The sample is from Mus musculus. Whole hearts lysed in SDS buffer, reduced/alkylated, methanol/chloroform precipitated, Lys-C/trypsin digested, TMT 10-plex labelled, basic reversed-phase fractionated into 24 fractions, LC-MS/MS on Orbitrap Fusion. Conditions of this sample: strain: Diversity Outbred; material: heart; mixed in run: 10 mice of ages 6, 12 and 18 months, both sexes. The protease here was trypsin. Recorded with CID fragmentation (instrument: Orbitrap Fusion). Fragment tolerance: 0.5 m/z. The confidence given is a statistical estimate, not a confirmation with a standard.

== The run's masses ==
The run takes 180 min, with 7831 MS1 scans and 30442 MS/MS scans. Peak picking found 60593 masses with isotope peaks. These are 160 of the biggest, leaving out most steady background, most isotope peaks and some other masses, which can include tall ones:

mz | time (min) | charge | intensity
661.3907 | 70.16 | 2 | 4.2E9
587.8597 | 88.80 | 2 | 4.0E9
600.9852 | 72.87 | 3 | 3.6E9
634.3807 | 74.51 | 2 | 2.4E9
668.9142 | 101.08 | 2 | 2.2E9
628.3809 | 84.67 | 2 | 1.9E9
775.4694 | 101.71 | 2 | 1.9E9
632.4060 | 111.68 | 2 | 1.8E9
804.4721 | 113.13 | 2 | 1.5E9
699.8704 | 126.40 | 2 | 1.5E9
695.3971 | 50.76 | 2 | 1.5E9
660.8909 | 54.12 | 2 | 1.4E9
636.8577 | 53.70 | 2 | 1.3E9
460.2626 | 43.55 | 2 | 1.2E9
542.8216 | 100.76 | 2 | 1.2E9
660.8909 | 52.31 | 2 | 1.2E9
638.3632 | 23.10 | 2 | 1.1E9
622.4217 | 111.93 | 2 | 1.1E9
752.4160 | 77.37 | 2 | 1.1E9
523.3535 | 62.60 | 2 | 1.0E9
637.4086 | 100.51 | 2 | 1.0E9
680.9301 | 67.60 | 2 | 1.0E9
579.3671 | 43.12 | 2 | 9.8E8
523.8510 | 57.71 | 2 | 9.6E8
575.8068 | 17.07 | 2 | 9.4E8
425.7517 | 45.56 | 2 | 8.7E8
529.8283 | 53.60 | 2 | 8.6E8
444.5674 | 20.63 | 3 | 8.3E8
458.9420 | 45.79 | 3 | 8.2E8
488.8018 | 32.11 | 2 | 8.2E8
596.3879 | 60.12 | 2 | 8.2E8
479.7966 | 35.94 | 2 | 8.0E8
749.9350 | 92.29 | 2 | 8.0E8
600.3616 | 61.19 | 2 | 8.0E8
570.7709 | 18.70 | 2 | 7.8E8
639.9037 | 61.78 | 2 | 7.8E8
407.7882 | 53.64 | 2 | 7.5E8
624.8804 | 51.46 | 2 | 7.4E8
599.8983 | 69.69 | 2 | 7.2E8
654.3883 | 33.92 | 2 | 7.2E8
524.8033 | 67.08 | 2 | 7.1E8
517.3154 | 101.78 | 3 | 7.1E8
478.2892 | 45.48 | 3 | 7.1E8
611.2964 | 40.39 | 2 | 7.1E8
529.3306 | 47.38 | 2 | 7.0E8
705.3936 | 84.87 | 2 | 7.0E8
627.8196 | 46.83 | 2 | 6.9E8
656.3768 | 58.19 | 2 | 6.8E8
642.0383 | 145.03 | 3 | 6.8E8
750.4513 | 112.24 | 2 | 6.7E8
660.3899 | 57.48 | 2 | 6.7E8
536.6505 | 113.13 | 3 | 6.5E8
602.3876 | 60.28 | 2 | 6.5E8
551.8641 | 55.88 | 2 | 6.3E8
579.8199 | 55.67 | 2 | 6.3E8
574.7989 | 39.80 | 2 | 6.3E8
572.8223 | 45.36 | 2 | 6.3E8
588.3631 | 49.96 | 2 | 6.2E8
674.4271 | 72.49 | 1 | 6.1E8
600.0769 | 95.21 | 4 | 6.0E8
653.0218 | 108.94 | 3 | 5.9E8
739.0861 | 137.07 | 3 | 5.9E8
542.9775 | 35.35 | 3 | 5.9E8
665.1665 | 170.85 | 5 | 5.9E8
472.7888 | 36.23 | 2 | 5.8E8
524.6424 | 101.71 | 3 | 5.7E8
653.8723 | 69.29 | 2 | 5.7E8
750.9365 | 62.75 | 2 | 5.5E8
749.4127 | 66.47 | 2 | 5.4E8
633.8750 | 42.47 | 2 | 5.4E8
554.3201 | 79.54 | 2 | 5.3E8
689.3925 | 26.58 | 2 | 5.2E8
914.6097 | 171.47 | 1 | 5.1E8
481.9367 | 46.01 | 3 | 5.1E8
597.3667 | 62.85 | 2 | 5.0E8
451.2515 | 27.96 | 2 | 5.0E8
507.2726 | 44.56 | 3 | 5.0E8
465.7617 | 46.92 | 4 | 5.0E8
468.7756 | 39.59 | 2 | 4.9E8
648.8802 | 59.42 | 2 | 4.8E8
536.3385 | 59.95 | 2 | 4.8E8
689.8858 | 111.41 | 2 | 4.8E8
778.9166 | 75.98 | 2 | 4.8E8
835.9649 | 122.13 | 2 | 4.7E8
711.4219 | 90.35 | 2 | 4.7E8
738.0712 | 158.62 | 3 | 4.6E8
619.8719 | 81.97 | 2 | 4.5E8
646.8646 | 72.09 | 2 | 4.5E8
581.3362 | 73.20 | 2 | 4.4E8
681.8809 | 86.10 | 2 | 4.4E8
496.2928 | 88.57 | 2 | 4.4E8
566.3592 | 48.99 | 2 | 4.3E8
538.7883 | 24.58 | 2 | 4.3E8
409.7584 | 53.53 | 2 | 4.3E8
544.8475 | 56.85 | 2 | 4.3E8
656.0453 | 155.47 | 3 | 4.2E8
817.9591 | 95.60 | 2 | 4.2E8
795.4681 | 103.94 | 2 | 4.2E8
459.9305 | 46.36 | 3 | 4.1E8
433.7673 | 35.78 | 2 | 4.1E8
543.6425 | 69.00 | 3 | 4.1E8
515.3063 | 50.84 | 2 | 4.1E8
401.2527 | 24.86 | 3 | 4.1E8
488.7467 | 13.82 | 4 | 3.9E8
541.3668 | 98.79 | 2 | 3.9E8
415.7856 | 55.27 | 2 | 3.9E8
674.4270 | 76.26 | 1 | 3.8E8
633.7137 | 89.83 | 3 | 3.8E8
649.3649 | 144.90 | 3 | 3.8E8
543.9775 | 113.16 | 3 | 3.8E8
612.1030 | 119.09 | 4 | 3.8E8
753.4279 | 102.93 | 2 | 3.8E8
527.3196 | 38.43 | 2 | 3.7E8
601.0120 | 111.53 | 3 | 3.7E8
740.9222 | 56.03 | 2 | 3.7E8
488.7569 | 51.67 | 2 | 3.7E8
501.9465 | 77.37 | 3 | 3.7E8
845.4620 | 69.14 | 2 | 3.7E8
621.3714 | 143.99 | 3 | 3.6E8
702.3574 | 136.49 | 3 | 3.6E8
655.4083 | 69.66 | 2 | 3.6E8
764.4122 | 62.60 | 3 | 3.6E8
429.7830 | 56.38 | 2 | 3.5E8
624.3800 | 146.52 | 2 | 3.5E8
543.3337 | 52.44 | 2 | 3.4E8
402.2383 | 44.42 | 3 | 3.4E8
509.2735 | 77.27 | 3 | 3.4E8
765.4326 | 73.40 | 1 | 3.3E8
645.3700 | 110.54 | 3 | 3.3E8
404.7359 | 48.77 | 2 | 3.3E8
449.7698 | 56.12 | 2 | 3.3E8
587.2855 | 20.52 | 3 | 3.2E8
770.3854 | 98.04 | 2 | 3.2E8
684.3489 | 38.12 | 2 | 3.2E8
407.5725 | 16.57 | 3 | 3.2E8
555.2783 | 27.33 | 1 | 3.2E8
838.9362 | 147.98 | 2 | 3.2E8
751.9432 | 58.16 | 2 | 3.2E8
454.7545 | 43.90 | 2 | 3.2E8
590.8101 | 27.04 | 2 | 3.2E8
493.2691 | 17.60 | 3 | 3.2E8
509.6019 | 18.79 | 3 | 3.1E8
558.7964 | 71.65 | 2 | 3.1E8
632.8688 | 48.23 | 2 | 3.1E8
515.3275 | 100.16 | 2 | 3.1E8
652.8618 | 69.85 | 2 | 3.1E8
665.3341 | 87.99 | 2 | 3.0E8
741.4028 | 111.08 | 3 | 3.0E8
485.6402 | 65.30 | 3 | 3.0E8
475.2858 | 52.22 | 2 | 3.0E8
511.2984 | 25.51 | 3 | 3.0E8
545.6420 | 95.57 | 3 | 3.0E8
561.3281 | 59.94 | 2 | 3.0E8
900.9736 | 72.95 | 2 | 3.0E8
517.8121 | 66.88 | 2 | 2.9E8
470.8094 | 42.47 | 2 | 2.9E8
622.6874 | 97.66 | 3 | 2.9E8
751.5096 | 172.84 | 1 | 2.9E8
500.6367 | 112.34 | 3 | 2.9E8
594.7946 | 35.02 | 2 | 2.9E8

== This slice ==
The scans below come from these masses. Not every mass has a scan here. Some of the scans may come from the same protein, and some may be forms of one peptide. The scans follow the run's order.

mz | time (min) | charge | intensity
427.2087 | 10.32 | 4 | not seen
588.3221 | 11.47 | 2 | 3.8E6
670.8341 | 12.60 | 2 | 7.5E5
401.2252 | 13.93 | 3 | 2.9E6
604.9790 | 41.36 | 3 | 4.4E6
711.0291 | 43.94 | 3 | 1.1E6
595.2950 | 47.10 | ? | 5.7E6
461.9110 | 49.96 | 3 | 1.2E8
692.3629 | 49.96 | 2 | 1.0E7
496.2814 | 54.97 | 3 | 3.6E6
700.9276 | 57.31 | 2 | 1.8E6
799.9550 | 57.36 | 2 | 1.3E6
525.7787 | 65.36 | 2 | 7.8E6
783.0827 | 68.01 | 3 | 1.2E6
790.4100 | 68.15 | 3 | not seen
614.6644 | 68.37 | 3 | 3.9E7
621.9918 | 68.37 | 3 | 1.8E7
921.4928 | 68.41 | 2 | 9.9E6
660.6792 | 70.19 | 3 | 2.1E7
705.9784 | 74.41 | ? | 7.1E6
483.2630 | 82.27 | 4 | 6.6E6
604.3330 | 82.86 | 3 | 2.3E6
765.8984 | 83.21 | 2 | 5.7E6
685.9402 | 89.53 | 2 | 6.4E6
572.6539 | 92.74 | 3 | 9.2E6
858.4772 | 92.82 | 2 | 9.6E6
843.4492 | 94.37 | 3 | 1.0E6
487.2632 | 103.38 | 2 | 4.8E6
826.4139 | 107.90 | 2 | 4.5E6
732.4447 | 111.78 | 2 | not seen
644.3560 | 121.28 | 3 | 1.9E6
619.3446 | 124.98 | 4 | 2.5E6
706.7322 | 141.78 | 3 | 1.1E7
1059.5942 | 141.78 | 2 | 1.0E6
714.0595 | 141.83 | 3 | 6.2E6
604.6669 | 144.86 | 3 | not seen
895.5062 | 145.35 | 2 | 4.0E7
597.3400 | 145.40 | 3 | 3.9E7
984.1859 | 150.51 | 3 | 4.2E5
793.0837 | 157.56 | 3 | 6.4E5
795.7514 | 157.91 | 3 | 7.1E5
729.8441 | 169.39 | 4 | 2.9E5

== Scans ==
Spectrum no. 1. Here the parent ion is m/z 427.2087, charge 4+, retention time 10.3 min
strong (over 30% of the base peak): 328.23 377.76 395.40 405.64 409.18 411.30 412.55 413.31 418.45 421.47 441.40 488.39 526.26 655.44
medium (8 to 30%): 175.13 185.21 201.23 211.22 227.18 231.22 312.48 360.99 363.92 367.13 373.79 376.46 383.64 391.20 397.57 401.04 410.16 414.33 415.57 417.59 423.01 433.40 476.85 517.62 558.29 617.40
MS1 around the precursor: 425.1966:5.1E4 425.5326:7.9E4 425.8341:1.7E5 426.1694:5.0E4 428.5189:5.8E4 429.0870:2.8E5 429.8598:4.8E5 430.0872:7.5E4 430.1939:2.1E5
Plausible peptides:
#1 [+229.1629]-EEEHAPEPM[+15.9949]VHR (confidence 99%)
Protein: Cardiomyopathy-associated protein 5 (Cmya5, Q70KF4)
Labelled peaks:
- 175.13: y1
- 328.23: y5(2+)
- 377.76: b4(2+)
- 411.30: y3
- 413.31: b5(2+)
- 423.01: precursor-H2O(4+)
- 441.40: y7(2+)
- 476.85: y8(2+)
- 488.39: b2
- 526.26: b7(2+)
- 558.29: y4
- 617.40: b3
- 655.44: y5

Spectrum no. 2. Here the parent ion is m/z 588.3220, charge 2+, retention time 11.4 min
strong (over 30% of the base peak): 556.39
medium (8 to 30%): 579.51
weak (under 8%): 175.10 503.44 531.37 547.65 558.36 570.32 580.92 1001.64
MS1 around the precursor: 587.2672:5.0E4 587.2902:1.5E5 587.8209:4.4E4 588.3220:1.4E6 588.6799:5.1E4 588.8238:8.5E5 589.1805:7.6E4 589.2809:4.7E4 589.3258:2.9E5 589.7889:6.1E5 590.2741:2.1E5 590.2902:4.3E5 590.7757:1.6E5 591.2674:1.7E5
Plausible peptides:
#1 [+229.1629]-STIM[+15.9949]SVHR (confidence 70%)
Protein: ATP synthase peripheral stalk subunit OSCP, mitochondrial (Atp5po, Q9DB20), if the peptide is right
Labelled peaks:
- 175.10: y1
- 503.44: a3
- 531.37: b3
- 579.51: precursor-H2O(2+)
- 1001.64: b7

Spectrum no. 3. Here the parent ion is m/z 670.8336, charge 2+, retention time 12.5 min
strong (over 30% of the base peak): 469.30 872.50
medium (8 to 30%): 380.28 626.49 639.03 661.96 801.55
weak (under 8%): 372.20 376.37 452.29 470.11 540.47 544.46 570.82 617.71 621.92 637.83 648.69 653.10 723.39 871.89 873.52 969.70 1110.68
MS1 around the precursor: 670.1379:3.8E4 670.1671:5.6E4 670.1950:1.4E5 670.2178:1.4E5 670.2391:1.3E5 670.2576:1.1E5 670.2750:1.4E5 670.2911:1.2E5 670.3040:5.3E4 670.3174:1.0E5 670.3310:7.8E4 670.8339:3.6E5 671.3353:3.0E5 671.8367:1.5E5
Plausible peptides:
#1 [+229.1629]-DQAQEAPPGQA (confidence 90%)
Protein: Dipeptidyl peptidase 3 (Dpp3, Q3THP1)
Labelled peaks:
- 372.20: y4
- 469.30: y5
- 470.11: y5 M+1
- 540.47: y6
- 544.46: b3
- 661.96: precursor-H2O(2+)
- 801.55: b5
- 872.50: b6
- 873.52: b6 M+1
- 969.70: b7

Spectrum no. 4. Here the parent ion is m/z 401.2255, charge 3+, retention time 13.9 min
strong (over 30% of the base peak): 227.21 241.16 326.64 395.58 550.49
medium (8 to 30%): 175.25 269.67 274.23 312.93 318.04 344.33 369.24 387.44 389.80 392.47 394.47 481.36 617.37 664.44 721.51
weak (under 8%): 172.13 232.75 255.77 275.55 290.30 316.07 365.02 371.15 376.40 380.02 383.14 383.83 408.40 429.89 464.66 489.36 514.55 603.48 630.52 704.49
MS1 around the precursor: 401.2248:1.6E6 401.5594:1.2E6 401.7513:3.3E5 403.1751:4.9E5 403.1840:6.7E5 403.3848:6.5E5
Plausible peptides:
#1 [+229.1629]-NHGNYIVR (confidence 99%)
Protein: Electron transfer flavoprotein-ubiquinone oxidoreductase, mitochondrial (Etfdh, Q921G7)
Labelled peaks:
- 175.25: y1
- 241.16: b2(2+)
- 269.67: b3(2+)
- 274.23: y2
- 326.64: b4(2+)
- 344.33: b1
- 387.44: y3
- 395.58: precursor-H2O(3+)
- 408.40: b5(2+)
- 429.89: y7(2+)
- 481.36: b2
- 514.55: b7(2+)
- 550.49: y4
- 664.44: y5
- 704.49: y6-NH3
- 721.51: y6

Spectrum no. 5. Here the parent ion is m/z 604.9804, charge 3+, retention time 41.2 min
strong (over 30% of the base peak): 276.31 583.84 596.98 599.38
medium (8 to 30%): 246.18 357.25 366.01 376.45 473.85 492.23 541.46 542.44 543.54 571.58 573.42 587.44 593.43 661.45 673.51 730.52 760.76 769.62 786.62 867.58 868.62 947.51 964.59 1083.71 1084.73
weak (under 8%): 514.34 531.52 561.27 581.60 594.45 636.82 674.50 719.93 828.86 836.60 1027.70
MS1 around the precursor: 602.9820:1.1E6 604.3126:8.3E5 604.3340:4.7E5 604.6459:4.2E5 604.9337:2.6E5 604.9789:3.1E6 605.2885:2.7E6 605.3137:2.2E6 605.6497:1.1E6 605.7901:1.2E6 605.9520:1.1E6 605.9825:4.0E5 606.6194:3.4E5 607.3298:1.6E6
Plausible peptides:
#1 [+229.1629]-LGAAPLDTDHTSETR (confidence 99%)
Protein: a variant or close relative of Cardiomyopathy-associated protein 5 (Cmya5, Q70KF4)
Labelled peaks:
- 276.31: y2
- 366.01: y6(2+)
- 473.85: y8(2+)
- 492.23: y4
- 514.34: a4
- 531.52: y9(2+)
- 542.44: b4
- 543.54: b4 M+1
- 593.43: y5
- 594.45: y5 M+1
- 599.38: precursor-H2O(3+)
- 661.45: b11(2+)
- 730.52: y6
- 760.76: b13-H2O(2+)
- 769.62: b13(2+)
- 867.58: b7
- 868.62: b7 M+1
- 1083.71: b9

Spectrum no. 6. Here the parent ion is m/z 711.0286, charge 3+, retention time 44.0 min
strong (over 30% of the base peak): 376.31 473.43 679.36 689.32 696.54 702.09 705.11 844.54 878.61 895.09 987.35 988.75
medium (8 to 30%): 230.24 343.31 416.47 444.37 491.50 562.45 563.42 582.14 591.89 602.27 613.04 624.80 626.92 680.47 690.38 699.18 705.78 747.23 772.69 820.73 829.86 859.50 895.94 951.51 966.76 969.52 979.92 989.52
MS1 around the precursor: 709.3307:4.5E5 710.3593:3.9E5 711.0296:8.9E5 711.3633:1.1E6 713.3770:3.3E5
Plausible peptides:
#1 [+229.1629]-LTPTTPESSSTGTEDK[+229.1629] and a sodium ion in place of a proton (+21.982 Da), position not fixed by the fragments (confidence 40%)
Protein: Sequestosome-1 (Sqstm1, Q64337), if the peptide is right
Labelled peaks:
- 343.31: b1
- 376.31: y1
- 444.37: b2
- 491.50: y2
- 582.14: y9(2+)
- 705.11: precursor-H2O(3+)
- 844.54: y14(2+)
- 878.61: b15(2+)
- 895.09: y15(2+)
- 951.51: b7-H2O
- 969.52: b7

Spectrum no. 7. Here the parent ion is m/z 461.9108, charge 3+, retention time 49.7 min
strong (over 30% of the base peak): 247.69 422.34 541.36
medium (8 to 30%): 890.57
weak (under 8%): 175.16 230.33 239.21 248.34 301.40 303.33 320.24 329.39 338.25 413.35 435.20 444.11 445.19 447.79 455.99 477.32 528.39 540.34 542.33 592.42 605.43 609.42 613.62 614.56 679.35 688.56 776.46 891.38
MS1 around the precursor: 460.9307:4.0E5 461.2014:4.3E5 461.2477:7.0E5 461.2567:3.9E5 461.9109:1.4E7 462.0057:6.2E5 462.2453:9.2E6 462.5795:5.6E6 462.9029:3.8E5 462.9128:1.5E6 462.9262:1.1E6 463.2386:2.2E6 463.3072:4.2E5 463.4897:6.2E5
Plausible peptides:
#1 [+229.1629]-VPDFSDYRR (confidence 99%)
Protein: Cytochrome b-c1 complex subunit Rieske, mitochondrial (Uqcrfs1, Q9CR68)
Labelled peaks:
- 175.16: y1
- 247.69: y3(2+)
- 329.39: b1
- 413.35: y6-H2O(2+)
- 422.34: y6(2+)
- 528.39: y8(2+)
- 541.36: b3
- 542.33: b3 M+1
- 592.42: y4-NH3
- 605.43: b8(2+)
- 609.42: y4
- 688.56: b4
- 890.57: b6
- 891.38: b6 M+1

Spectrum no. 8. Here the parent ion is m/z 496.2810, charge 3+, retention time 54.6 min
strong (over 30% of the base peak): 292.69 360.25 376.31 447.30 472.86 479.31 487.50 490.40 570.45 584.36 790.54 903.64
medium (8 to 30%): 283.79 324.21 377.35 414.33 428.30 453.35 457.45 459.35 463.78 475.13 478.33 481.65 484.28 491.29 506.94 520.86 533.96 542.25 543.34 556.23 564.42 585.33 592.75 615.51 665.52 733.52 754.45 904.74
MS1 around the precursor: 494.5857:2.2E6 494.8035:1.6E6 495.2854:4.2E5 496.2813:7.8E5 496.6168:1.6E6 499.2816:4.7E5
Plausible peptides:
#1 [+229.1629]-LNLYGIHSGQR (confidence 99%)
Protein: Tenascin XB (Tnxb, A0A5F8MPH8)
Labelled peaks:
- 292.69: y5(2+)
- 360.25: y3
- 447.30: y4
- 457.45: b2
- 459.35: y8(2+)
- 490.40: precursor-H2O(3+)
- 506.94: y9-H2O(2+)
- 520.86: b7(2+)
- 564.42: b8(2+)
- 570.45: b3
- 584.36: y5
- 585.33: y5 M+1
- 592.75: b9(2+)
- 733.52: b4
- 754.45: y7
- 790.54: b5
- 903.64: b6
- 904.74: b6 M+1

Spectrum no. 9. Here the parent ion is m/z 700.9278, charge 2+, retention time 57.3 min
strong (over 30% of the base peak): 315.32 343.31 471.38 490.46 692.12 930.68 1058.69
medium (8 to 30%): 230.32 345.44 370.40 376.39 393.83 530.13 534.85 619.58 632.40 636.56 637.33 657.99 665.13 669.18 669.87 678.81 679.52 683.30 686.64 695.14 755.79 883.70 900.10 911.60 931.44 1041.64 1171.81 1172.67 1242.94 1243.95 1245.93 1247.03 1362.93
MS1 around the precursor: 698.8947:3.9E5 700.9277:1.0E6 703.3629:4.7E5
Plausible peptides:
#1 [+229.1629]-IQPTLEGGK[+229.1629] (confidence 99%)
Protein: Electron transfer flavoprotein-ubiquinone oxidoreductase, mitochondrial (Etfdh, Q921G7)
Labelled peaks:
- 315.32: a1
- 343.31: b1
- 376.39: y1
- 471.38: b2
- 490.46: y3
- 530.13: y8(2+)
- 692.12: precursor-H2O(2+)
- 911.60: b6
- 930.68: y7
- 1041.64: y8-NH3
- 1058.69: y8

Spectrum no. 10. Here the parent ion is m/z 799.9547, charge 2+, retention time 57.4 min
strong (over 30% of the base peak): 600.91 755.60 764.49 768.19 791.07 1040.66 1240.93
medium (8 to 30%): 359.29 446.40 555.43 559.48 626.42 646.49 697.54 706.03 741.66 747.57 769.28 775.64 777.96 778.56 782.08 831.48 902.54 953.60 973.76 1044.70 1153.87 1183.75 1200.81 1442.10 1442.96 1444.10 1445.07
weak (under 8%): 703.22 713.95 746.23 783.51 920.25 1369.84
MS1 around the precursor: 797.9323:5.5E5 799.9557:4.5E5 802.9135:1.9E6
Plausible peptides:
#1 [+229.1629]-ESLSGQAAARPLVA (confidence 99%)
Protein: Cytochrome b-c1 complex subunit Rieske, mitochondrial (Uqcrfs1, Q9CR68)
Labelled peaks:
- 359.29: b1
- 446.40: b2
- 555.43: y5
- 559.48: b3
- 600.91: b10(2+)
- 626.42: y6
- 646.49: b4
- 697.54: y7
- 703.22: b5
- 706.03: b12(2+)
- 755.60: b13(2+)
- 768.19: y8
- 769.28: y8 M+1
- 791.07: precursor-H2O(2+)
- 831.48: b6
- 902.54: b7
- 953.60: y10
- 973.76: b8
- 1040.66: y11
- 1044.70: b9
- 1153.87: y12
- 1183.75: b10-NH3
- 1200.81: b10
- 1240.93: y13

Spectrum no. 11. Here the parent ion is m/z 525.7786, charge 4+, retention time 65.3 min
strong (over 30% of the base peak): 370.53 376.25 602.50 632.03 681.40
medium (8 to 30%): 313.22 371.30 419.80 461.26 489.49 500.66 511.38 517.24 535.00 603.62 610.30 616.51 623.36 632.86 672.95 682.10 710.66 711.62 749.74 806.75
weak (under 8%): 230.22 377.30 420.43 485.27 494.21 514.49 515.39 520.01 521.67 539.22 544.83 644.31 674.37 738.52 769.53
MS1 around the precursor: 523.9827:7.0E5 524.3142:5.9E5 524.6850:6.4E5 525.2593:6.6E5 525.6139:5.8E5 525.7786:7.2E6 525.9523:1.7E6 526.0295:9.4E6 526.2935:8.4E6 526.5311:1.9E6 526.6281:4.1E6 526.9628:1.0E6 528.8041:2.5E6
Plausible peptides: unidentified

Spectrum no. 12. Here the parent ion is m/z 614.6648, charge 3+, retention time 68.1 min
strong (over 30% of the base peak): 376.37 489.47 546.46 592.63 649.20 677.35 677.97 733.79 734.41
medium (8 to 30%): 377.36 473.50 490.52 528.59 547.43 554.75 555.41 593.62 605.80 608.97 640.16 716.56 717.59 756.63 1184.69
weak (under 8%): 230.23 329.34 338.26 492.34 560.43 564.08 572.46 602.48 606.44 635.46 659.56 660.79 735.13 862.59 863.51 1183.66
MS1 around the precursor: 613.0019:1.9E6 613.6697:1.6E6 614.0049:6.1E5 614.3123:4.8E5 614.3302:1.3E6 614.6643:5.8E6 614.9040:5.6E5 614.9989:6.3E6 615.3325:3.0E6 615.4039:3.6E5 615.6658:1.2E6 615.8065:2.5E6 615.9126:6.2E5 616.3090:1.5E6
Plausible peptides:
#1 [+229.1629]-ASC[+57.0215]DAQTYGIGLK[+229.1629] (confidence 99%)
Protein: Electron transfer flavoprotein-ubiquinone oxidoreductase, mitochondrial (Etfdh, Q921G7)
Labelled peaks:
- 376.37: y1
- 377.36: y1 M+1
- 473.50: b7-H2O(2+)
- 489.47: y2
- 490.52: y2 M+1
- 546.46: y3
- 547.43: y3 M+1
- 554.75: y8(2+) or b8-H2O(2+)
- 564.08: b8(2+)
- 592.63: b9(2+)
- 608.97: precursor-H2O(3+)
- 635.46: a4
- 640.16: b10-H2O(2+)
- 649.20: b10(2+)
- 659.56: y4
- 677.35: b11(2+)
- 716.56: y5
- 717.59: y5 M+1
- 733.79: b12(2+)
- 734.41: b5
- 1183.66: b9

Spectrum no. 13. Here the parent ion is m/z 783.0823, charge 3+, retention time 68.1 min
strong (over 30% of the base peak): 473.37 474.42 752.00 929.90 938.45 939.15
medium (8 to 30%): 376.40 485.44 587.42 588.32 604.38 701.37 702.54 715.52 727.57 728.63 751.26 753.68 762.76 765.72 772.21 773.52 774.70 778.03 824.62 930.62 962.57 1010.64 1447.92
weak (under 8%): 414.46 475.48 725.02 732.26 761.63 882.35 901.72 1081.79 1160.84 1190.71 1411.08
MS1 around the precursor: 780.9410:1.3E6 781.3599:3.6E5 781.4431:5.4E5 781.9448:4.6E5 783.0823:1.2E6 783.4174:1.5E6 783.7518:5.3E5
Plausible peptides:
#1 [+229.1629]-GTILISSEEGETEANNPK[+229.1629] (confidence 90%)
Protein: SUMO-activating enzyme subunit 2 (Uba2, Q9Z1F9)
Labelled peaks:
- 376.40: y1
- 473.37: y2
- 587.42: y3
- 701.37: y4
- 727.57: b5
- 728.63: b5 M+1
- 772.21: y5
- 938.45: b16(2+)

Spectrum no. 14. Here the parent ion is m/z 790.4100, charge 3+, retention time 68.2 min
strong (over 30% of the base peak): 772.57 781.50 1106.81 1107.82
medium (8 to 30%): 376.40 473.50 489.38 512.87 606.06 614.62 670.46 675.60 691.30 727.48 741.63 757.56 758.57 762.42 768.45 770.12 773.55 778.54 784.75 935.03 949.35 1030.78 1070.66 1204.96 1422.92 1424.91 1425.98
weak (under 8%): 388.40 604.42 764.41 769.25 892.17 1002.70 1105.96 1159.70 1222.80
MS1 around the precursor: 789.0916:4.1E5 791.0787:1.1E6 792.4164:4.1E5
Relative to scan 13, this peptide measures about 21.98 Da heavier. The peaks in common include that scan's b5, y1, y2 and y5. Moved by the same mass, divided by the ion's charge: that scan's b16(2+) to 949.35.
Plausible peptides:
#1 [+229.1629]-GTILISSEEGETEANNPK[+229.1629], carrying a sodium ion in place of a proton (+21.982 Da) at an undetermined site (confidence 90%)
Protein: SUMO-activating enzyme subunit 2 (Uba2, Q9Z1F9)
Labelled peaks:
- 376.40: y1
- 388.40: b2
- 473.50: y2
- 512.87: y7(2+)
- 606.06: y9(2+)
- 614.62: b4
- 670.46: y10(2+)
- 727.48: b5
- 772.57: y5
- 773.55: y5 M+1
- 778.54: y12(2+)
- 784.75: precursor-H2O(3+)
- 892.17: b15(2+)
- 935.03: y15(2+)
- 949.35: b16(2+)
- 1002.70: a8
- 1030.78: b8
- 1159.70: b9

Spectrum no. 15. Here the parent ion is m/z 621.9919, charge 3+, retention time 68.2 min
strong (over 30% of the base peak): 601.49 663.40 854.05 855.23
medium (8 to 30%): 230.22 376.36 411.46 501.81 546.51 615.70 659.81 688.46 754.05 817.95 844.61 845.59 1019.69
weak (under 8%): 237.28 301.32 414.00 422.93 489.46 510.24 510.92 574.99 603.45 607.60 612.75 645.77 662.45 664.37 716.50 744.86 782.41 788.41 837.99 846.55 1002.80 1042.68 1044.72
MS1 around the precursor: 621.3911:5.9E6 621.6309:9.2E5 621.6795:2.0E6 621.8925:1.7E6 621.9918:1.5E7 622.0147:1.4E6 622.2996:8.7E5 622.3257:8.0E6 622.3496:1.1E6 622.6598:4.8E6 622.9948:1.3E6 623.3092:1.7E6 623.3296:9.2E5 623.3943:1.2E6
Plausible peptides: not identified

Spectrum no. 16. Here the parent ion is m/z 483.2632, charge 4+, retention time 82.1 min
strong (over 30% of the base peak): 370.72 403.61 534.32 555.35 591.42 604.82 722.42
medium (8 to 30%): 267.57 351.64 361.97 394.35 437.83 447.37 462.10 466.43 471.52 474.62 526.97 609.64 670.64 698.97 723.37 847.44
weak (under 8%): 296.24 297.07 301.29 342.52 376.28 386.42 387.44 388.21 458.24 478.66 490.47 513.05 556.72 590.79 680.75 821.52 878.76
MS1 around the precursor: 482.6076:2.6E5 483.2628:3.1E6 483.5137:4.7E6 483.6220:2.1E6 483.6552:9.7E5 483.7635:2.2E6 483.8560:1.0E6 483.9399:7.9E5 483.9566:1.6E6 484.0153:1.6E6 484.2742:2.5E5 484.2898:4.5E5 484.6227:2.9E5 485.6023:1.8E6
Plausible peptides:
#1 [+229.1629]-IRVDAMHGVMGPYVR (confidence 99%)
Protein: Phosphoglucomutase-like protein 5 (Pgm5, Q8BZF8)
Labelled peaks:
- 296.24: y5(2+)
- 351.64: b7(3+)
- 361.97: y6(2+)
- 370.72: b8(3+)
- 403.61: b9(3+)
- 447.37: b10(3+)
- 458.24: b6(2+)
- 466.43: b11(3+)
- 471.52: a2
- 526.97: b7(2+)
- 534.32: y4
- 555.35: b8(2+)
- 591.42: y5
- 604.82: b9(2+)
- 609.64: y11(2+)
- 670.64: b10(2+)
- 698.97: b11(2+)
- 722.42: y6
- 723.37: y6 M+1
- 821.52: y7

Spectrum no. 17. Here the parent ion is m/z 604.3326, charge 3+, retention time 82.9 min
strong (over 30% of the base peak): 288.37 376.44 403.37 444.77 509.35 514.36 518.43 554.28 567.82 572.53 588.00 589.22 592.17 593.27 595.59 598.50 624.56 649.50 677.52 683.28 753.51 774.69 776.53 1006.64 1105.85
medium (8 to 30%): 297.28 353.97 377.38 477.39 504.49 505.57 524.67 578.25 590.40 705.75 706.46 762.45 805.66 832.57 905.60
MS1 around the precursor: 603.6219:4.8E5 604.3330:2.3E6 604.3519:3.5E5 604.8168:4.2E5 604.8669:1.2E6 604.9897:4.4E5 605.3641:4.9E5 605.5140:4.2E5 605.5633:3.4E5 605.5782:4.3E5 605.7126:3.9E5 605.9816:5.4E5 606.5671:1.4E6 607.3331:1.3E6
Plausible peptides:
#1 [+229.1629]-PEHIVTEVYPEIR (confidence 99%)
Protein: Cardiomyopathy-associated protein 5 (Cmya5, Q70KF4)
Labelled peaks:
- 288.37: y2
- 297.28: b3(2+)
- 353.97: b4(2+)
- 403.37: b5(2+)
- 514.36: y4
- 518.43: b7(2+)
- 567.82: b8(2+)
- 593.27: b3
- 598.50: precursor-H2O(3+)
- 649.50: b9(2+)
- 677.52: y5
- 706.46: b4
- 762.45: b11(2+)
- 776.53: y6
- 805.66: b5
- 905.60: y7
- 1006.64: y8
- 1105.85: y9

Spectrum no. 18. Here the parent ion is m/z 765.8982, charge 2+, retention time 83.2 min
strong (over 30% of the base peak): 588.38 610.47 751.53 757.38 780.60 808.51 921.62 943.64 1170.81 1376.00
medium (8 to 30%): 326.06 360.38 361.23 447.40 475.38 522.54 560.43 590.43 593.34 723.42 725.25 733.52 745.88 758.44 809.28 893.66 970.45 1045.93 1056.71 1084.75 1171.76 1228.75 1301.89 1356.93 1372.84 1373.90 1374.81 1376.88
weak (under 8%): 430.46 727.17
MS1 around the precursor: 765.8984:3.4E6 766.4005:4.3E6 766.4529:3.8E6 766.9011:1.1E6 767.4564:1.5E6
Plausible peptides:
#1 [+229.1629]-MNLYGIYSGQR (confidence 99%)
Protein: Tenascin XB (Tnxb, A0A5F8MPH8)
Labelled peaks:
- 360.38: y3
- 361.23: b1
- 430.46: y4-NH3
- 447.40: y4 or a2
- 475.38: b2
- 560.43: a3
- 588.38: b3
- 593.34: y5-NH3
- 610.47: y5
- 723.42: y6 or a4
- 733.52: b4-H2O
- 751.53: b4
- 757.38: precursor-H2O(2+)
- 780.60: y7
- 808.51: b5
- 893.66: a6
- 921.62: b6
- 943.64: y8
- 1056.71: y9
- 1084.75: b7
- 1170.81: y10
- 1171.76: b8
- 1228.75: b9
- 1356.93: b10

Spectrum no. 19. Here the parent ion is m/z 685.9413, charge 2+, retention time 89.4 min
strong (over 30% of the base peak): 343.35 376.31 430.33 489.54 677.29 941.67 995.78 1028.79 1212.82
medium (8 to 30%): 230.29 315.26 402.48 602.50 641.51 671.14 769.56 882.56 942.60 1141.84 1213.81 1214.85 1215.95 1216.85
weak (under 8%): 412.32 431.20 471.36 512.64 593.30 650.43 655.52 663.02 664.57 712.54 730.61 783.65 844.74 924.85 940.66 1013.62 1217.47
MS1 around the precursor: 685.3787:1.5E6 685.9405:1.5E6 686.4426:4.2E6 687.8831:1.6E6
Plausible peptides:
#1 [+229.1629]-LSPNQILK[+229.1629] (confidence 99%)
Protein: ATP synthase peripheral stalk subunit OSCP, mitochondrial (Atp5po, Q9DB20)
Labelled peaks:
- 315.26: a1
- 343.35: b1
- 376.31: y1
- 402.48: a2
- 412.32: b2-H2O
- 430.33: b2
- 431.20: b2 M+1
- 489.54: y2
- 602.50: y3
- 641.51: b4
- 677.29: precursor-H2O(2+)
- 712.54: y4-H2O
- 730.61: y4
- 769.56: b5
- 844.74: y5
- 882.56: b6
- 941.67: y6
- 942.60: y6 M+1
- 995.78: b7
- 1028.79: y7

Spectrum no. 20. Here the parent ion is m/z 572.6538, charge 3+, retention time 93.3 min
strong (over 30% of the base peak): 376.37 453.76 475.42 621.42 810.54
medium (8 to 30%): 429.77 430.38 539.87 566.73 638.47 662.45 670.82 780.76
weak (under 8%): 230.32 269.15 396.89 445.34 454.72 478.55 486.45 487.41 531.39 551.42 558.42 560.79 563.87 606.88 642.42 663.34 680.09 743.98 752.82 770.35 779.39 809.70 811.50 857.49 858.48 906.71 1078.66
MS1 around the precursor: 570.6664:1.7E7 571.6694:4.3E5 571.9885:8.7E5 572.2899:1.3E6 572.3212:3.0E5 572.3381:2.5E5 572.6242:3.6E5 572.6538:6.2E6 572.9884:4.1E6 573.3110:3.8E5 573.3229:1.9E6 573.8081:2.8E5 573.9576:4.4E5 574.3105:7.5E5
Plausible peptides:
#1 [+229.1629]-QFGTFPGNYVK[+229.1629] (confidence 99%)
Protein: C-Cbl associated protein (Sorbs1, A0A1L7NR63)
Labelled peaks:
- 376.37: y1
- 453.76: y6(2+)
- 475.42: y2
- 487.41: b2-H2O
- 539.87: b8(2+)
- 566.73: precursor-H2O(3+)
- 621.42: b9(2+)
- 638.47: y3
- 670.82: b10(2+) or y10-H2O(2+)
- 680.09: y10(2+)
- 810.54: b5
- 811.50: b5 M+1
- 906.71: y6
- 1078.66: b8

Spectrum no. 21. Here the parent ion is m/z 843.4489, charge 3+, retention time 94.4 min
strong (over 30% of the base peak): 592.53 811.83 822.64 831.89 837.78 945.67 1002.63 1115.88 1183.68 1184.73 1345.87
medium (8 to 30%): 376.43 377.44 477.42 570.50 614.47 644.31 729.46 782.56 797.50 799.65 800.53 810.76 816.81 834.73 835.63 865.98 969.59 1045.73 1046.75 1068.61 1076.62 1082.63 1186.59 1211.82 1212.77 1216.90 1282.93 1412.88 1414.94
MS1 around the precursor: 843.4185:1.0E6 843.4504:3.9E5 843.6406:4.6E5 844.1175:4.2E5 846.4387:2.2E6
Plausible peptides:
#1 [+229.1629]-FGPLTAEGITEPTNAADHTK[+229.1629] (confidence 99%)
Protein: Tenascin XB (Tnxb, A0A5F8MPH8)
Labelled peaks:
- 376.43: y1
- 477.42: y2
- 592.53: y9(2+)
- 614.47: y3
- 644.31: b4
- 729.46: y4
- 782.56: y5-H2O
- 800.53: y5
- 816.81: b6
- 837.78: precursor-H2O(3+)
- 945.67: b7
- 1002.63: b8
- 1076.62: y19(2+)
- 1115.88: b9
- 1183.68: y9
- 1184.73: y9 M+1
- 1216.90: b10
- 1345.87: b11

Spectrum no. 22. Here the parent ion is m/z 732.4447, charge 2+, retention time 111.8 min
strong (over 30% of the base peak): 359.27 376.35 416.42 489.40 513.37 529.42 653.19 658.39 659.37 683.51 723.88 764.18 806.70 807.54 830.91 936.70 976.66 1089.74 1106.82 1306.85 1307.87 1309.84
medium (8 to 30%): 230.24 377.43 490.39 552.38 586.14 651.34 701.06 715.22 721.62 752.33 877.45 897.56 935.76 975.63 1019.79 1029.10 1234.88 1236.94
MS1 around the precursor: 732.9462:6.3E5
Plausible peptides:
#1 [+229.1629]-EGLEFAVIK[+229.1629] (confidence 99%)
Protein: Pseudouridylate synthase 1 homolog (Pus1, Q9WU56)
Labelled peaks:
- 359.27: b1
- 376.35: y1
- 377.43: y1 M+1
- 416.42: b2
- 489.40: y2
- 529.42: b3
- 658.39: b4
- 659.37: y4
- 723.88: precursor-H2O(2+)
- 806.70: y5
- 807.54: y5 M+1
- 935.76: y6
- 975.63: b7

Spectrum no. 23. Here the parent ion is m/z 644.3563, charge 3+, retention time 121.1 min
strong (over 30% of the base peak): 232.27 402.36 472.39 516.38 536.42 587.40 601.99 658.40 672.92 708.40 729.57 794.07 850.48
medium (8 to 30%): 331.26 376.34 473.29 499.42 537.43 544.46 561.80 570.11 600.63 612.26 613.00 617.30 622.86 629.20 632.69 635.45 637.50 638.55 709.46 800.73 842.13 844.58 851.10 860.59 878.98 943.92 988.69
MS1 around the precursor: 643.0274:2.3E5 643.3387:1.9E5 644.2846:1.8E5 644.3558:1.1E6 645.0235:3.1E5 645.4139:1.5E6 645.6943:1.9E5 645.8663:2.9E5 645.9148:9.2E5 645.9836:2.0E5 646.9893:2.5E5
Plausible peptides:
#1 [+229.1629]-TATEIVVQMAAANGIGR (confidence 75%)
#2 [+229.1629]-SAIETIVQMAAANGIGR (confidence 20%)
Different peptides fit this precursor.
Protein: Phosphoglucomutase-like protein 5 (Pgm5, Q8BZF8), if the peptide is right
Labelled peaks, assuming the first:
- 232.27: y2
- 331.26: b1
- 402.36: y4 or b2
- 499.42: y5-NH3
- 516.38: y5
- 536.42: b8(2+)
- 544.46: y11(2+)
- 587.40: y6
- 601.99: b9(2+)
- 637.50: b10(2+)
- 638.55: precursor-H2O(3+)
- 658.40: y7
- 672.92: b11(2+)
- 708.40: b12(2+)
- 729.57: y8
- 794.07: b14(2+)
- 844.58: b6
- 850.48: b15(2+)
- 860.59: y9
- 878.98: b16(2+)
- 988.69: y10

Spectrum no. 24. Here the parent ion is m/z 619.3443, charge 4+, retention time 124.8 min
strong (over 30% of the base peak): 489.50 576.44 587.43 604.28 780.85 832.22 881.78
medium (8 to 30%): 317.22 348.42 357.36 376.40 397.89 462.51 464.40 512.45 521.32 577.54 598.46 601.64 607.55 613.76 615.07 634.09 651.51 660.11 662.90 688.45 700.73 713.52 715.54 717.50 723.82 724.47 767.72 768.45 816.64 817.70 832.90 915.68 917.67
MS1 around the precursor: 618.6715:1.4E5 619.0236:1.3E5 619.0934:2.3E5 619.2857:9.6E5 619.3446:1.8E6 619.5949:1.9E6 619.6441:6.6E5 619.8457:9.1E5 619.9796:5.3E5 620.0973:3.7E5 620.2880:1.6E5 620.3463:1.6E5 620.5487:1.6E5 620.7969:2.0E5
Plausible peptides:
#1 [+229.1629]-DLETQVIQLNEQVHSLK[+229.1629] and a sodium ion in place of a proton (+21.982 Da), position not fixed by the fragments (confidence 90%)
Protein: Microtubule-associated protein RP/EB family member 2 (Mapre2, Q8R001)
Labelled peaks:
- 317.22: a1
- 357.36: y4(2+)
- 376.40: y1
- 489.50: y2
- 576.44: y3
- 577.54: y3 M+1
- 587.43: b3
- 615.07: precursor-H2O(4+)
- 660.11: y9(2+)
- 688.45: b4
- 713.52: y4
- 780.85: y11(2+)
- 816.64: b5
- 817.70: b5 M+1
- 832.22: b12(2+)
- 881.78: b13(2+)
- 915.68: b6

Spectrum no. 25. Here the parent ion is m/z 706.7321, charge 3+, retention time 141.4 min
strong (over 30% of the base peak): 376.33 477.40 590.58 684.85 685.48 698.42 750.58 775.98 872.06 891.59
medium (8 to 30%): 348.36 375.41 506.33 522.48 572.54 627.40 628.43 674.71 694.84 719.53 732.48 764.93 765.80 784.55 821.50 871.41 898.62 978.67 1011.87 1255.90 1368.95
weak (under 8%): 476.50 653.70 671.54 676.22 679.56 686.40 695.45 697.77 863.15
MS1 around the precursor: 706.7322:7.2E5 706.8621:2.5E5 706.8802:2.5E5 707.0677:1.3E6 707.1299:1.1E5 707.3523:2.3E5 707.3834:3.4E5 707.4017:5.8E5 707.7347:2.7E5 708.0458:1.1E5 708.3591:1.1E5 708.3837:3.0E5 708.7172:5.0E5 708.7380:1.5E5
Plausible peptides:
#1 [+229.1629]-VVNEINIEDLC[+57.0215]LTK[+229.1629] (confidence 99%)
Protein: CDGSH iron-sulfur domain-containing protein 2 (Cisd2, Q9CQB5)
Labelled peaks:
- 376.33: y1
- 477.40: y2
- 506.33: b7(2+)
- 572.54: y3-H2O
- 590.58: y3
- 628.43: b9(2+)
- 671.54: b4
- 676.22: b10-H2O(2+)
- 684.85: b10(2+)
- 732.48: y4-H2O
- 750.58: y4
- 764.93: b11(2+)
- 784.55: b5
- 821.50: b12(2+)
- 863.15: b13-H2O(2+)
- 872.06: b13(2+)
- 898.62: b6
- 978.67: y6
- 1255.90: b9
- 1368.95: b10

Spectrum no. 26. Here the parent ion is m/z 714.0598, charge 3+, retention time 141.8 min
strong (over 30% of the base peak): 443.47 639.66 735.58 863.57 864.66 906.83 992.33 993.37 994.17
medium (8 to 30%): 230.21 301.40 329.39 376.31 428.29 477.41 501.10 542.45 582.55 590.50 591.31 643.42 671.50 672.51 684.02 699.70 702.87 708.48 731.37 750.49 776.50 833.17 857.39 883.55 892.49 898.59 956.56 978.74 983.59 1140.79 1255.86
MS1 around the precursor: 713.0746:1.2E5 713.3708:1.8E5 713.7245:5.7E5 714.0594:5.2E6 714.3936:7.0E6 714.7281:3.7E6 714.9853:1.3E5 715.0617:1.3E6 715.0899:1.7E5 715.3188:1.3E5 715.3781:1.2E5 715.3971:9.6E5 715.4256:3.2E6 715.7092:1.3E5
Compared with scan 25, this peptide measures about 21.98 Da heavier. Shared peaks include that scan's b4, b6, y1, y2, y3 and y4. Shifted by that mass, divided by the ion's charge: that scan's b9(2+) to 639.66.
Plausible peptides:
#1 [+229.1629]-VVNEINIEDLC[+57.0215]LTK[+229.1629], carrying a sodium ion in place of a proton (+21.982 Da) at an undetermined site (confidence 90%)
Protein: CDGSH iron-sulfur domain-containing protein 2 (Cisd2, Q9CQB5)
Labelled peaks:
- 301.40: a1
- 329.39: b1
- 376.31: y1
- 428.29: b2
- 477.41: y2
- 501.10: y6(2+)
- 542.45: b3
- 590.50: y3
- 591.31: y3 M+1
- 639.66: b9(2+)
- 671.50: b4
- 672.51: b4 M+1
- 708.48: precursor-H2O(3+)
- 735.58: y10(2+)
- 750.49: y4
- 857.39: y12(2+)
- 863.57: y5
- 864.66: y5 M+1
- 898.59: b6
- 906.83: y13(2+)
- 983.59: y6-NH3
- 1140.79: b8

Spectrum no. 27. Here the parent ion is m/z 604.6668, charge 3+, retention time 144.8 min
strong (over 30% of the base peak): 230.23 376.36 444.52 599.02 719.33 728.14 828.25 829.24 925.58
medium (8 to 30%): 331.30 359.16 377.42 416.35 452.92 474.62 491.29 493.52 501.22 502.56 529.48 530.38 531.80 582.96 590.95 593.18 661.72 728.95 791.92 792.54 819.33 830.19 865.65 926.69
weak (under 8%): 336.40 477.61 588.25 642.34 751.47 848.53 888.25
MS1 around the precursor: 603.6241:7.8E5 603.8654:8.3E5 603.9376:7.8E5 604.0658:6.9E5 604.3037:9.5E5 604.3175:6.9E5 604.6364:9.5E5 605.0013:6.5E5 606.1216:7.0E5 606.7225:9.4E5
Plausible peptides: unidentified

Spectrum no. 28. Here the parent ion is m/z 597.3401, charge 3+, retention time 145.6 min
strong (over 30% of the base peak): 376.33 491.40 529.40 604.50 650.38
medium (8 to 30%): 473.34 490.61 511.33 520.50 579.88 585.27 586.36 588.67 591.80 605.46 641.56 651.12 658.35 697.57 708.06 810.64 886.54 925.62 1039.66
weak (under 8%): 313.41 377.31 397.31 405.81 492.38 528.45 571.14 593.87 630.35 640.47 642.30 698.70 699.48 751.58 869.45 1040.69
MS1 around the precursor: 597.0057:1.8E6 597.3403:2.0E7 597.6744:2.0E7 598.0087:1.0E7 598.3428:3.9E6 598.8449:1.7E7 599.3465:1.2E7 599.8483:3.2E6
Plausible peptides:
#1 [+229.1629]-EGIPALDNFLDK[+229.1629] (confidence 99%)
Protein: Elongation factor 2 (Eef2, P58252)
Labelled peaks:
- 376.33: y1
- 377.31: y1 M+1
- 405.81: b6(2+)
- 473.34: y2-H2O
- 491.40: y2
- 492.38: y2 M+1
- 511.33: b8-H2O(2+) or b3-H2O
- 520.50: b8(2+)
- 529.40: b3
- 591.80: precursor-H2O(3+)
- 593.87: b9(2+)
- 604.50: y3
- 605.46: y3 M+1
- 641.56: b10-H2O(2+)
- 650.38: b10(2+)
- 697.57: b5
- 698.70: b5 M+1
- 708.06: b11(2+)
- 751.58: y4
- 810.64: b6
- 925.62: b7
- 1039.66: b8
- 1040.69: b8 M+1

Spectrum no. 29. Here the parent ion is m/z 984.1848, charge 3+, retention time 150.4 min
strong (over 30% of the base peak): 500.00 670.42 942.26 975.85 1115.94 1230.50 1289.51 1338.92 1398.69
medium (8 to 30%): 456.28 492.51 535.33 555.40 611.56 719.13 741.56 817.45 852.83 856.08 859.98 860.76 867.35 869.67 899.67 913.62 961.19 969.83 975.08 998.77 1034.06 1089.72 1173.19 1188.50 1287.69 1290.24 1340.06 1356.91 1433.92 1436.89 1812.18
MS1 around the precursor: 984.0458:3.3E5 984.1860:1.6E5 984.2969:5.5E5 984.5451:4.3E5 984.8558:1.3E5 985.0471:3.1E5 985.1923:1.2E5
Plausible peptides:
#1 [+229.1629]-FDLNSPWEAFPAYRQPPESLK[+229.1629] (confidence 99%)
Protein: NADH dehydrogenase [ubiquinone] iron-sulfur protein 3, mitochondrial (Ndufs3, Q9DCT2)
Labelled peaks:
- 492.51: b2
- 719.13: b10(2+)
- 867.35: y13(2+)
- 899.67: y6
- 1089.72: b7
- 1188.50: b18(2+)
- 1230.50: y19(2+)
- 1287.69: y20(2+)
- 1289.51: b9
- 1436.89: b10

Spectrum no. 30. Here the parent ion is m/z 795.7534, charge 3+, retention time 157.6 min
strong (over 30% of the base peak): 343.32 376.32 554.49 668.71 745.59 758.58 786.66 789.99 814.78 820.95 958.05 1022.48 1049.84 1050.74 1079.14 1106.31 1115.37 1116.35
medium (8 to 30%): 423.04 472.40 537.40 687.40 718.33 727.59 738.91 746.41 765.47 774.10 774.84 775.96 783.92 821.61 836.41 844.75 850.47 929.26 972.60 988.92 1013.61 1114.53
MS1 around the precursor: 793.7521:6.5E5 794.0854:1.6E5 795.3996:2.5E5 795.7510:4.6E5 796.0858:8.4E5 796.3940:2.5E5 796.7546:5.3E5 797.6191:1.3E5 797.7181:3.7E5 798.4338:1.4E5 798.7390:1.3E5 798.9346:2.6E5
Plausible peptides:
#1 [+229.1629]-LEGSEVQLVEYEASAAGLIR with a sodium ion in place of a proton (+21.982 Da) (unlocalised) (confidence 40%)
Protein: Dipeptidyl peptidase 3 (Dpp3, Q3THP1), if the peptide is right
Labelled peaks:
- 343.32: b1
- 423.04: b6(2+)
- 472.40: b2
- 668.71: b10(2+)
- 687.40: y7
- 727.59: b5-H2O
- 745.59: b5
- 746.41: b5 M+1
- 758.58: y8
- 789.99: precursor-H2O(3+)
- 814.78: b12(2+)
- 820.95: y15(2+)
- 929.26: y17(2+) or b15(2+)
- 972.60: b7
- 1022.48: y19(2+)
- 1049.84: b18(2+)
- 1050.74: y10
- 1106.31: b19(2+)

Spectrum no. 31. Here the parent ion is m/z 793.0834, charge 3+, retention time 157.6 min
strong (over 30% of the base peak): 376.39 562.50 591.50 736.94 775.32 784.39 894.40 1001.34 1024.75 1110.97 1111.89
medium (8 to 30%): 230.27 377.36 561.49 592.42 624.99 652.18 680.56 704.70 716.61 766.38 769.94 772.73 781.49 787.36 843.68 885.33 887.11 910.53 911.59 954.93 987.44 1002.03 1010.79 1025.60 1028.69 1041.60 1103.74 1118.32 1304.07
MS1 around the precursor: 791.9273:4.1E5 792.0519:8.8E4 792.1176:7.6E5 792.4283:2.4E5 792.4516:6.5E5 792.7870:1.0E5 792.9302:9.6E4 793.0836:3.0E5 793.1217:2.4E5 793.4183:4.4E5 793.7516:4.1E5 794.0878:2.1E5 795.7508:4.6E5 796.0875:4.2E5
Plausible peptides:
#1 [+229.1629]-FTQEQSWLSLISDSQK[+229.1629] with a sodium ion in place of a proton (+21.982 Da) (unlocalised) (confidence 25%)
#2 [+229.1629]-FPFSENQIC[+57.0215]LTFTWK[+229.1629] selected as M+1 (confidence 5%)
Different peptides fit this precursor.
Protein: Ectonucleoside triphosphate diphosphohydrolase 1 (Entpd1, P55772), if the peptide is right
Labelled peaks, assuming the first:
- 376.39: y1
- 591.50: y3
- 592.42: y3 M+1
- 716.61: b10-H2O(2+)
- 787.36: precursor-H2O(3+)
- 885.33: b13-H2O(2+)
- 894.40: b13(2+)
- 910.53: y6-H2O
- 911.59: y6-NH3
- 1001.34: y15(2+)
- 1041.60: y7

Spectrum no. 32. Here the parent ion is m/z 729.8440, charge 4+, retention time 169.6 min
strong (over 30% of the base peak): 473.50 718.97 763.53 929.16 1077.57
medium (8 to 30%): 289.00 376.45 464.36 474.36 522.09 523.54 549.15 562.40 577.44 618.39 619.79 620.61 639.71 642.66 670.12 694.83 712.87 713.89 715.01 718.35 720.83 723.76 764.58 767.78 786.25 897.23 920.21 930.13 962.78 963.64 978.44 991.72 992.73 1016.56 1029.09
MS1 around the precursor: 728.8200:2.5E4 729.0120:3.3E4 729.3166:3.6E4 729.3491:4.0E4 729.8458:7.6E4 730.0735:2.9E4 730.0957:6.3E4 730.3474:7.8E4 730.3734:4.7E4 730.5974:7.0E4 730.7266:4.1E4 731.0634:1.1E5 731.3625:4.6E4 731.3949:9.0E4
Plausible peptides:
#1 [+229.1629]-YAIGEPTVPSTLAEEFTYNPFM[+15.9949]R plus a calcium ion in place of two protons (+37.947 Da), site not determined (confidence 35%)
Protein: Hydroxyacylglutathione hydrolase, mitochondrial (Hagh, Q99KB8), if the peptide is right
Labelled peaks:
- 464.36: b2
- 577.44: b3
- 720.83: y11-H2O(2+) or b12-H2O(2+)
- 763.53: b5
- 764.58: b5 M+1
- 786.25: y12(2+)
- 929.16: y15(2+)
- 1029.09: y17(2+)
- 1077.57: y18(2+)

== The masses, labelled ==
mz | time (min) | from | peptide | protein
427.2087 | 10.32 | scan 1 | [+229.1629]-EEEHAPEPM[+15.9949]VHR | Cmya5
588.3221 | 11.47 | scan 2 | [+229.1629]-STIM[+15.9949]SVHR (uncertain) | Atp5po, if the peptide is right
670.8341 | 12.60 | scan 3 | [+229.1629]-DQAQEAPPGQA | Dpp3
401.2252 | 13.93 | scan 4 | [+229.1629]-NHGNYIVR | Etfdh
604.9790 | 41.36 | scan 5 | [+229.1629]-LGAAPLDTDHTSETR | a variant or close relative of Cmya5
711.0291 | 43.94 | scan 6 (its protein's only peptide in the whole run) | [+229.1629]-LTPTTPESSSTGTEDK[+229.1629] with a sodium ion in place of a proton (+21.982 Da); the site is not settled (only a guess) | Sqstm1, if the peptide is right (rests on one peptide)
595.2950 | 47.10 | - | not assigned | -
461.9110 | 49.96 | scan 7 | [+229.1629]-VPDFSDYRR | Uqcrfs1
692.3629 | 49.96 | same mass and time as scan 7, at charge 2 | [+229.1629]-VPDFSDYRR | Uqcrfs1
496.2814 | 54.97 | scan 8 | [+229.1629]-LNLYGIHSGQR | Tnxb
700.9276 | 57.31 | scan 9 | [+229.1629]-IQPTLEGGK[+229.1629] | Etfdh
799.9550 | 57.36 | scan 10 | [+229.1629]-ESLSGQAAARPLVA | Uqcrfs1
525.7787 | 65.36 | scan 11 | not assigned | -
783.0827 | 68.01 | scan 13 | [+229.1629]-GTILISSEEGETEANNPK[+229.1629] | Uba2
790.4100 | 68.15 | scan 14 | [+229.1629]-GTILISSEEGETEANNPK[+229.1629] with a sodium ion in place of a proton (+21.982 Da) (unlocalised) | Uba2
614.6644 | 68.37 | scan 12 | [+229.1629]-ASC[+57.0215]DAQTYGIGLK[+229.1629] | Etfdh
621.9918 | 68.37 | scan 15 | not assigned | -
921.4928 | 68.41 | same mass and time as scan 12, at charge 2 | [+229.1629]-ASC[+57.0215]DAQTYGIGLK[+229.1629] | Etfdh
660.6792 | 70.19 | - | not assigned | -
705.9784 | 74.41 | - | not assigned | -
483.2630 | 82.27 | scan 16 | [+229.1629]-IRVDAMHGVMGPYVR | Pgm5
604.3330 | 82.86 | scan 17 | [+229.1629]-PEHIVTEVYPEIR | Cmya5
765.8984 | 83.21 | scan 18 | [+229.1629]-MNLYGIYSGQR | Tnxb
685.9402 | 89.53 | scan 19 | [+229.1629]-LSPNQILK[+229.1629] | Atp5po
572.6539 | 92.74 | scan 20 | [+229.1629]-QFGTFPGNYVK[+229.1629] | Sorbs1
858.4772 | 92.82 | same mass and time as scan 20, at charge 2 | [+229.1629]-QFGTFPGNYVK[+229.1629] | Sorbs1
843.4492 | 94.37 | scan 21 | [+229.1629]-FGPLTAEGITEPTNAADHTK[+229.1629] | Tnxb
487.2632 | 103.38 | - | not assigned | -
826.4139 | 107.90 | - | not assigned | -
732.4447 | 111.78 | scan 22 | [+229.1629]-EGLEFAVIK[+229.1629] | Pus1
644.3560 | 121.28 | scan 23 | [+229.1629]-TATEIVVQMAAANGIGR (uncertain) | Pgm5, if the peptide is right
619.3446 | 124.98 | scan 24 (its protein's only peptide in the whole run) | [+229.1629]-DLETQVIQLNEQVHSLK[+229.1629] with a sodium ion in place of a proton (+21.982 Da); the site is not settled | Mapre2 (rests on one peptide)
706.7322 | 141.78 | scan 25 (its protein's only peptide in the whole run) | [+229.1629]-VVNEINIEDLC[+57.0215]LTK[+229.1629] | Cisd2 (rests on one peptide)
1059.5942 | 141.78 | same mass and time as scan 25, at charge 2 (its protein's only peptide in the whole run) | [+229.1629]-VVNEINIEDLC[+57.0215]LTK[+229.1629] | Cisd2 (rests on one peptide)
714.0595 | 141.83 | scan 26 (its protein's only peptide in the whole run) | [+229.1629]-VVNEINIEDLC[+57.0215]LTK[+229.1629] and a sodium ion in place of a proton (+21.982 Da), position not fixed by the fragments | Cisd2 (rests on one peptide)
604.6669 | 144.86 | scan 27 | not assigned | -
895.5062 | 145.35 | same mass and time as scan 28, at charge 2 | [+229.1629]-EGIPALDNFLDK[+229.1629] | Eef2
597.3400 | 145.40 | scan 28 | [+229.1629]-EGIPALDNFLDK[+229.1629] | Eef2
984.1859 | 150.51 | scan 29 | [+229.1629]-FDLNSPWEAFPAYRQPPESLK[+229.1629] | Ndufs3
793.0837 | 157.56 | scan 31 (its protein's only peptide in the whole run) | [+229.1629]-FTQEQSWLSLISDSQK[+229.1629] and a sodium ion in place of a proton (+21.982 Da), position not fixed by the fragments (only a guess) | Entpd1, if the peptide is right (rests on one peptide)
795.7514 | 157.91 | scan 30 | [+229.1629]-LEGSEVQLVEYEASAAGLIR with a sodium ion in place of a proton (+21.982 Da); the site is not settled (only a guess) | Dpp3, if the peptide is right
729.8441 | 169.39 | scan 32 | [+229.1629]-YAIGEPTVPSTLAEEFTYNPFM[+15.9949]R, carrying a calcium ion in place of two protons (+37.947 Da) at an undetermined site (only a guess) | Hagh, if the peptide is right

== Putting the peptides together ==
- Scans 1, 5 and 17: 3 peptides of Cardiomyopathy-associated protein 5 (Cmya5, Q70KF4) or of its close relatives.
- Scans 4, 9 and 12: 3 peptides of Electron transfer flavoprotein-ubiquinone oxidoreductase, mitochondrial (Etfdh, Q921G7). These scans cover residues 167-174, 263-275 and 348-356 of its 616 residues.
- Scans 7 and 10: 2 peptides of Cytochrome b-c1 complex subunit Rieske, mitochondrial (Uqcrfs1, Q9CR68). These scans cover residues 53-66 and 85-93 of its 274 residues.
- Scans 8, 18 and 21: 3 peptides of Tenascin XB (Tnxb, A0A5F8MPH8). These scans cover residues 2073-2092, 2375-2385 and 2582-2592 of its 4356 residues.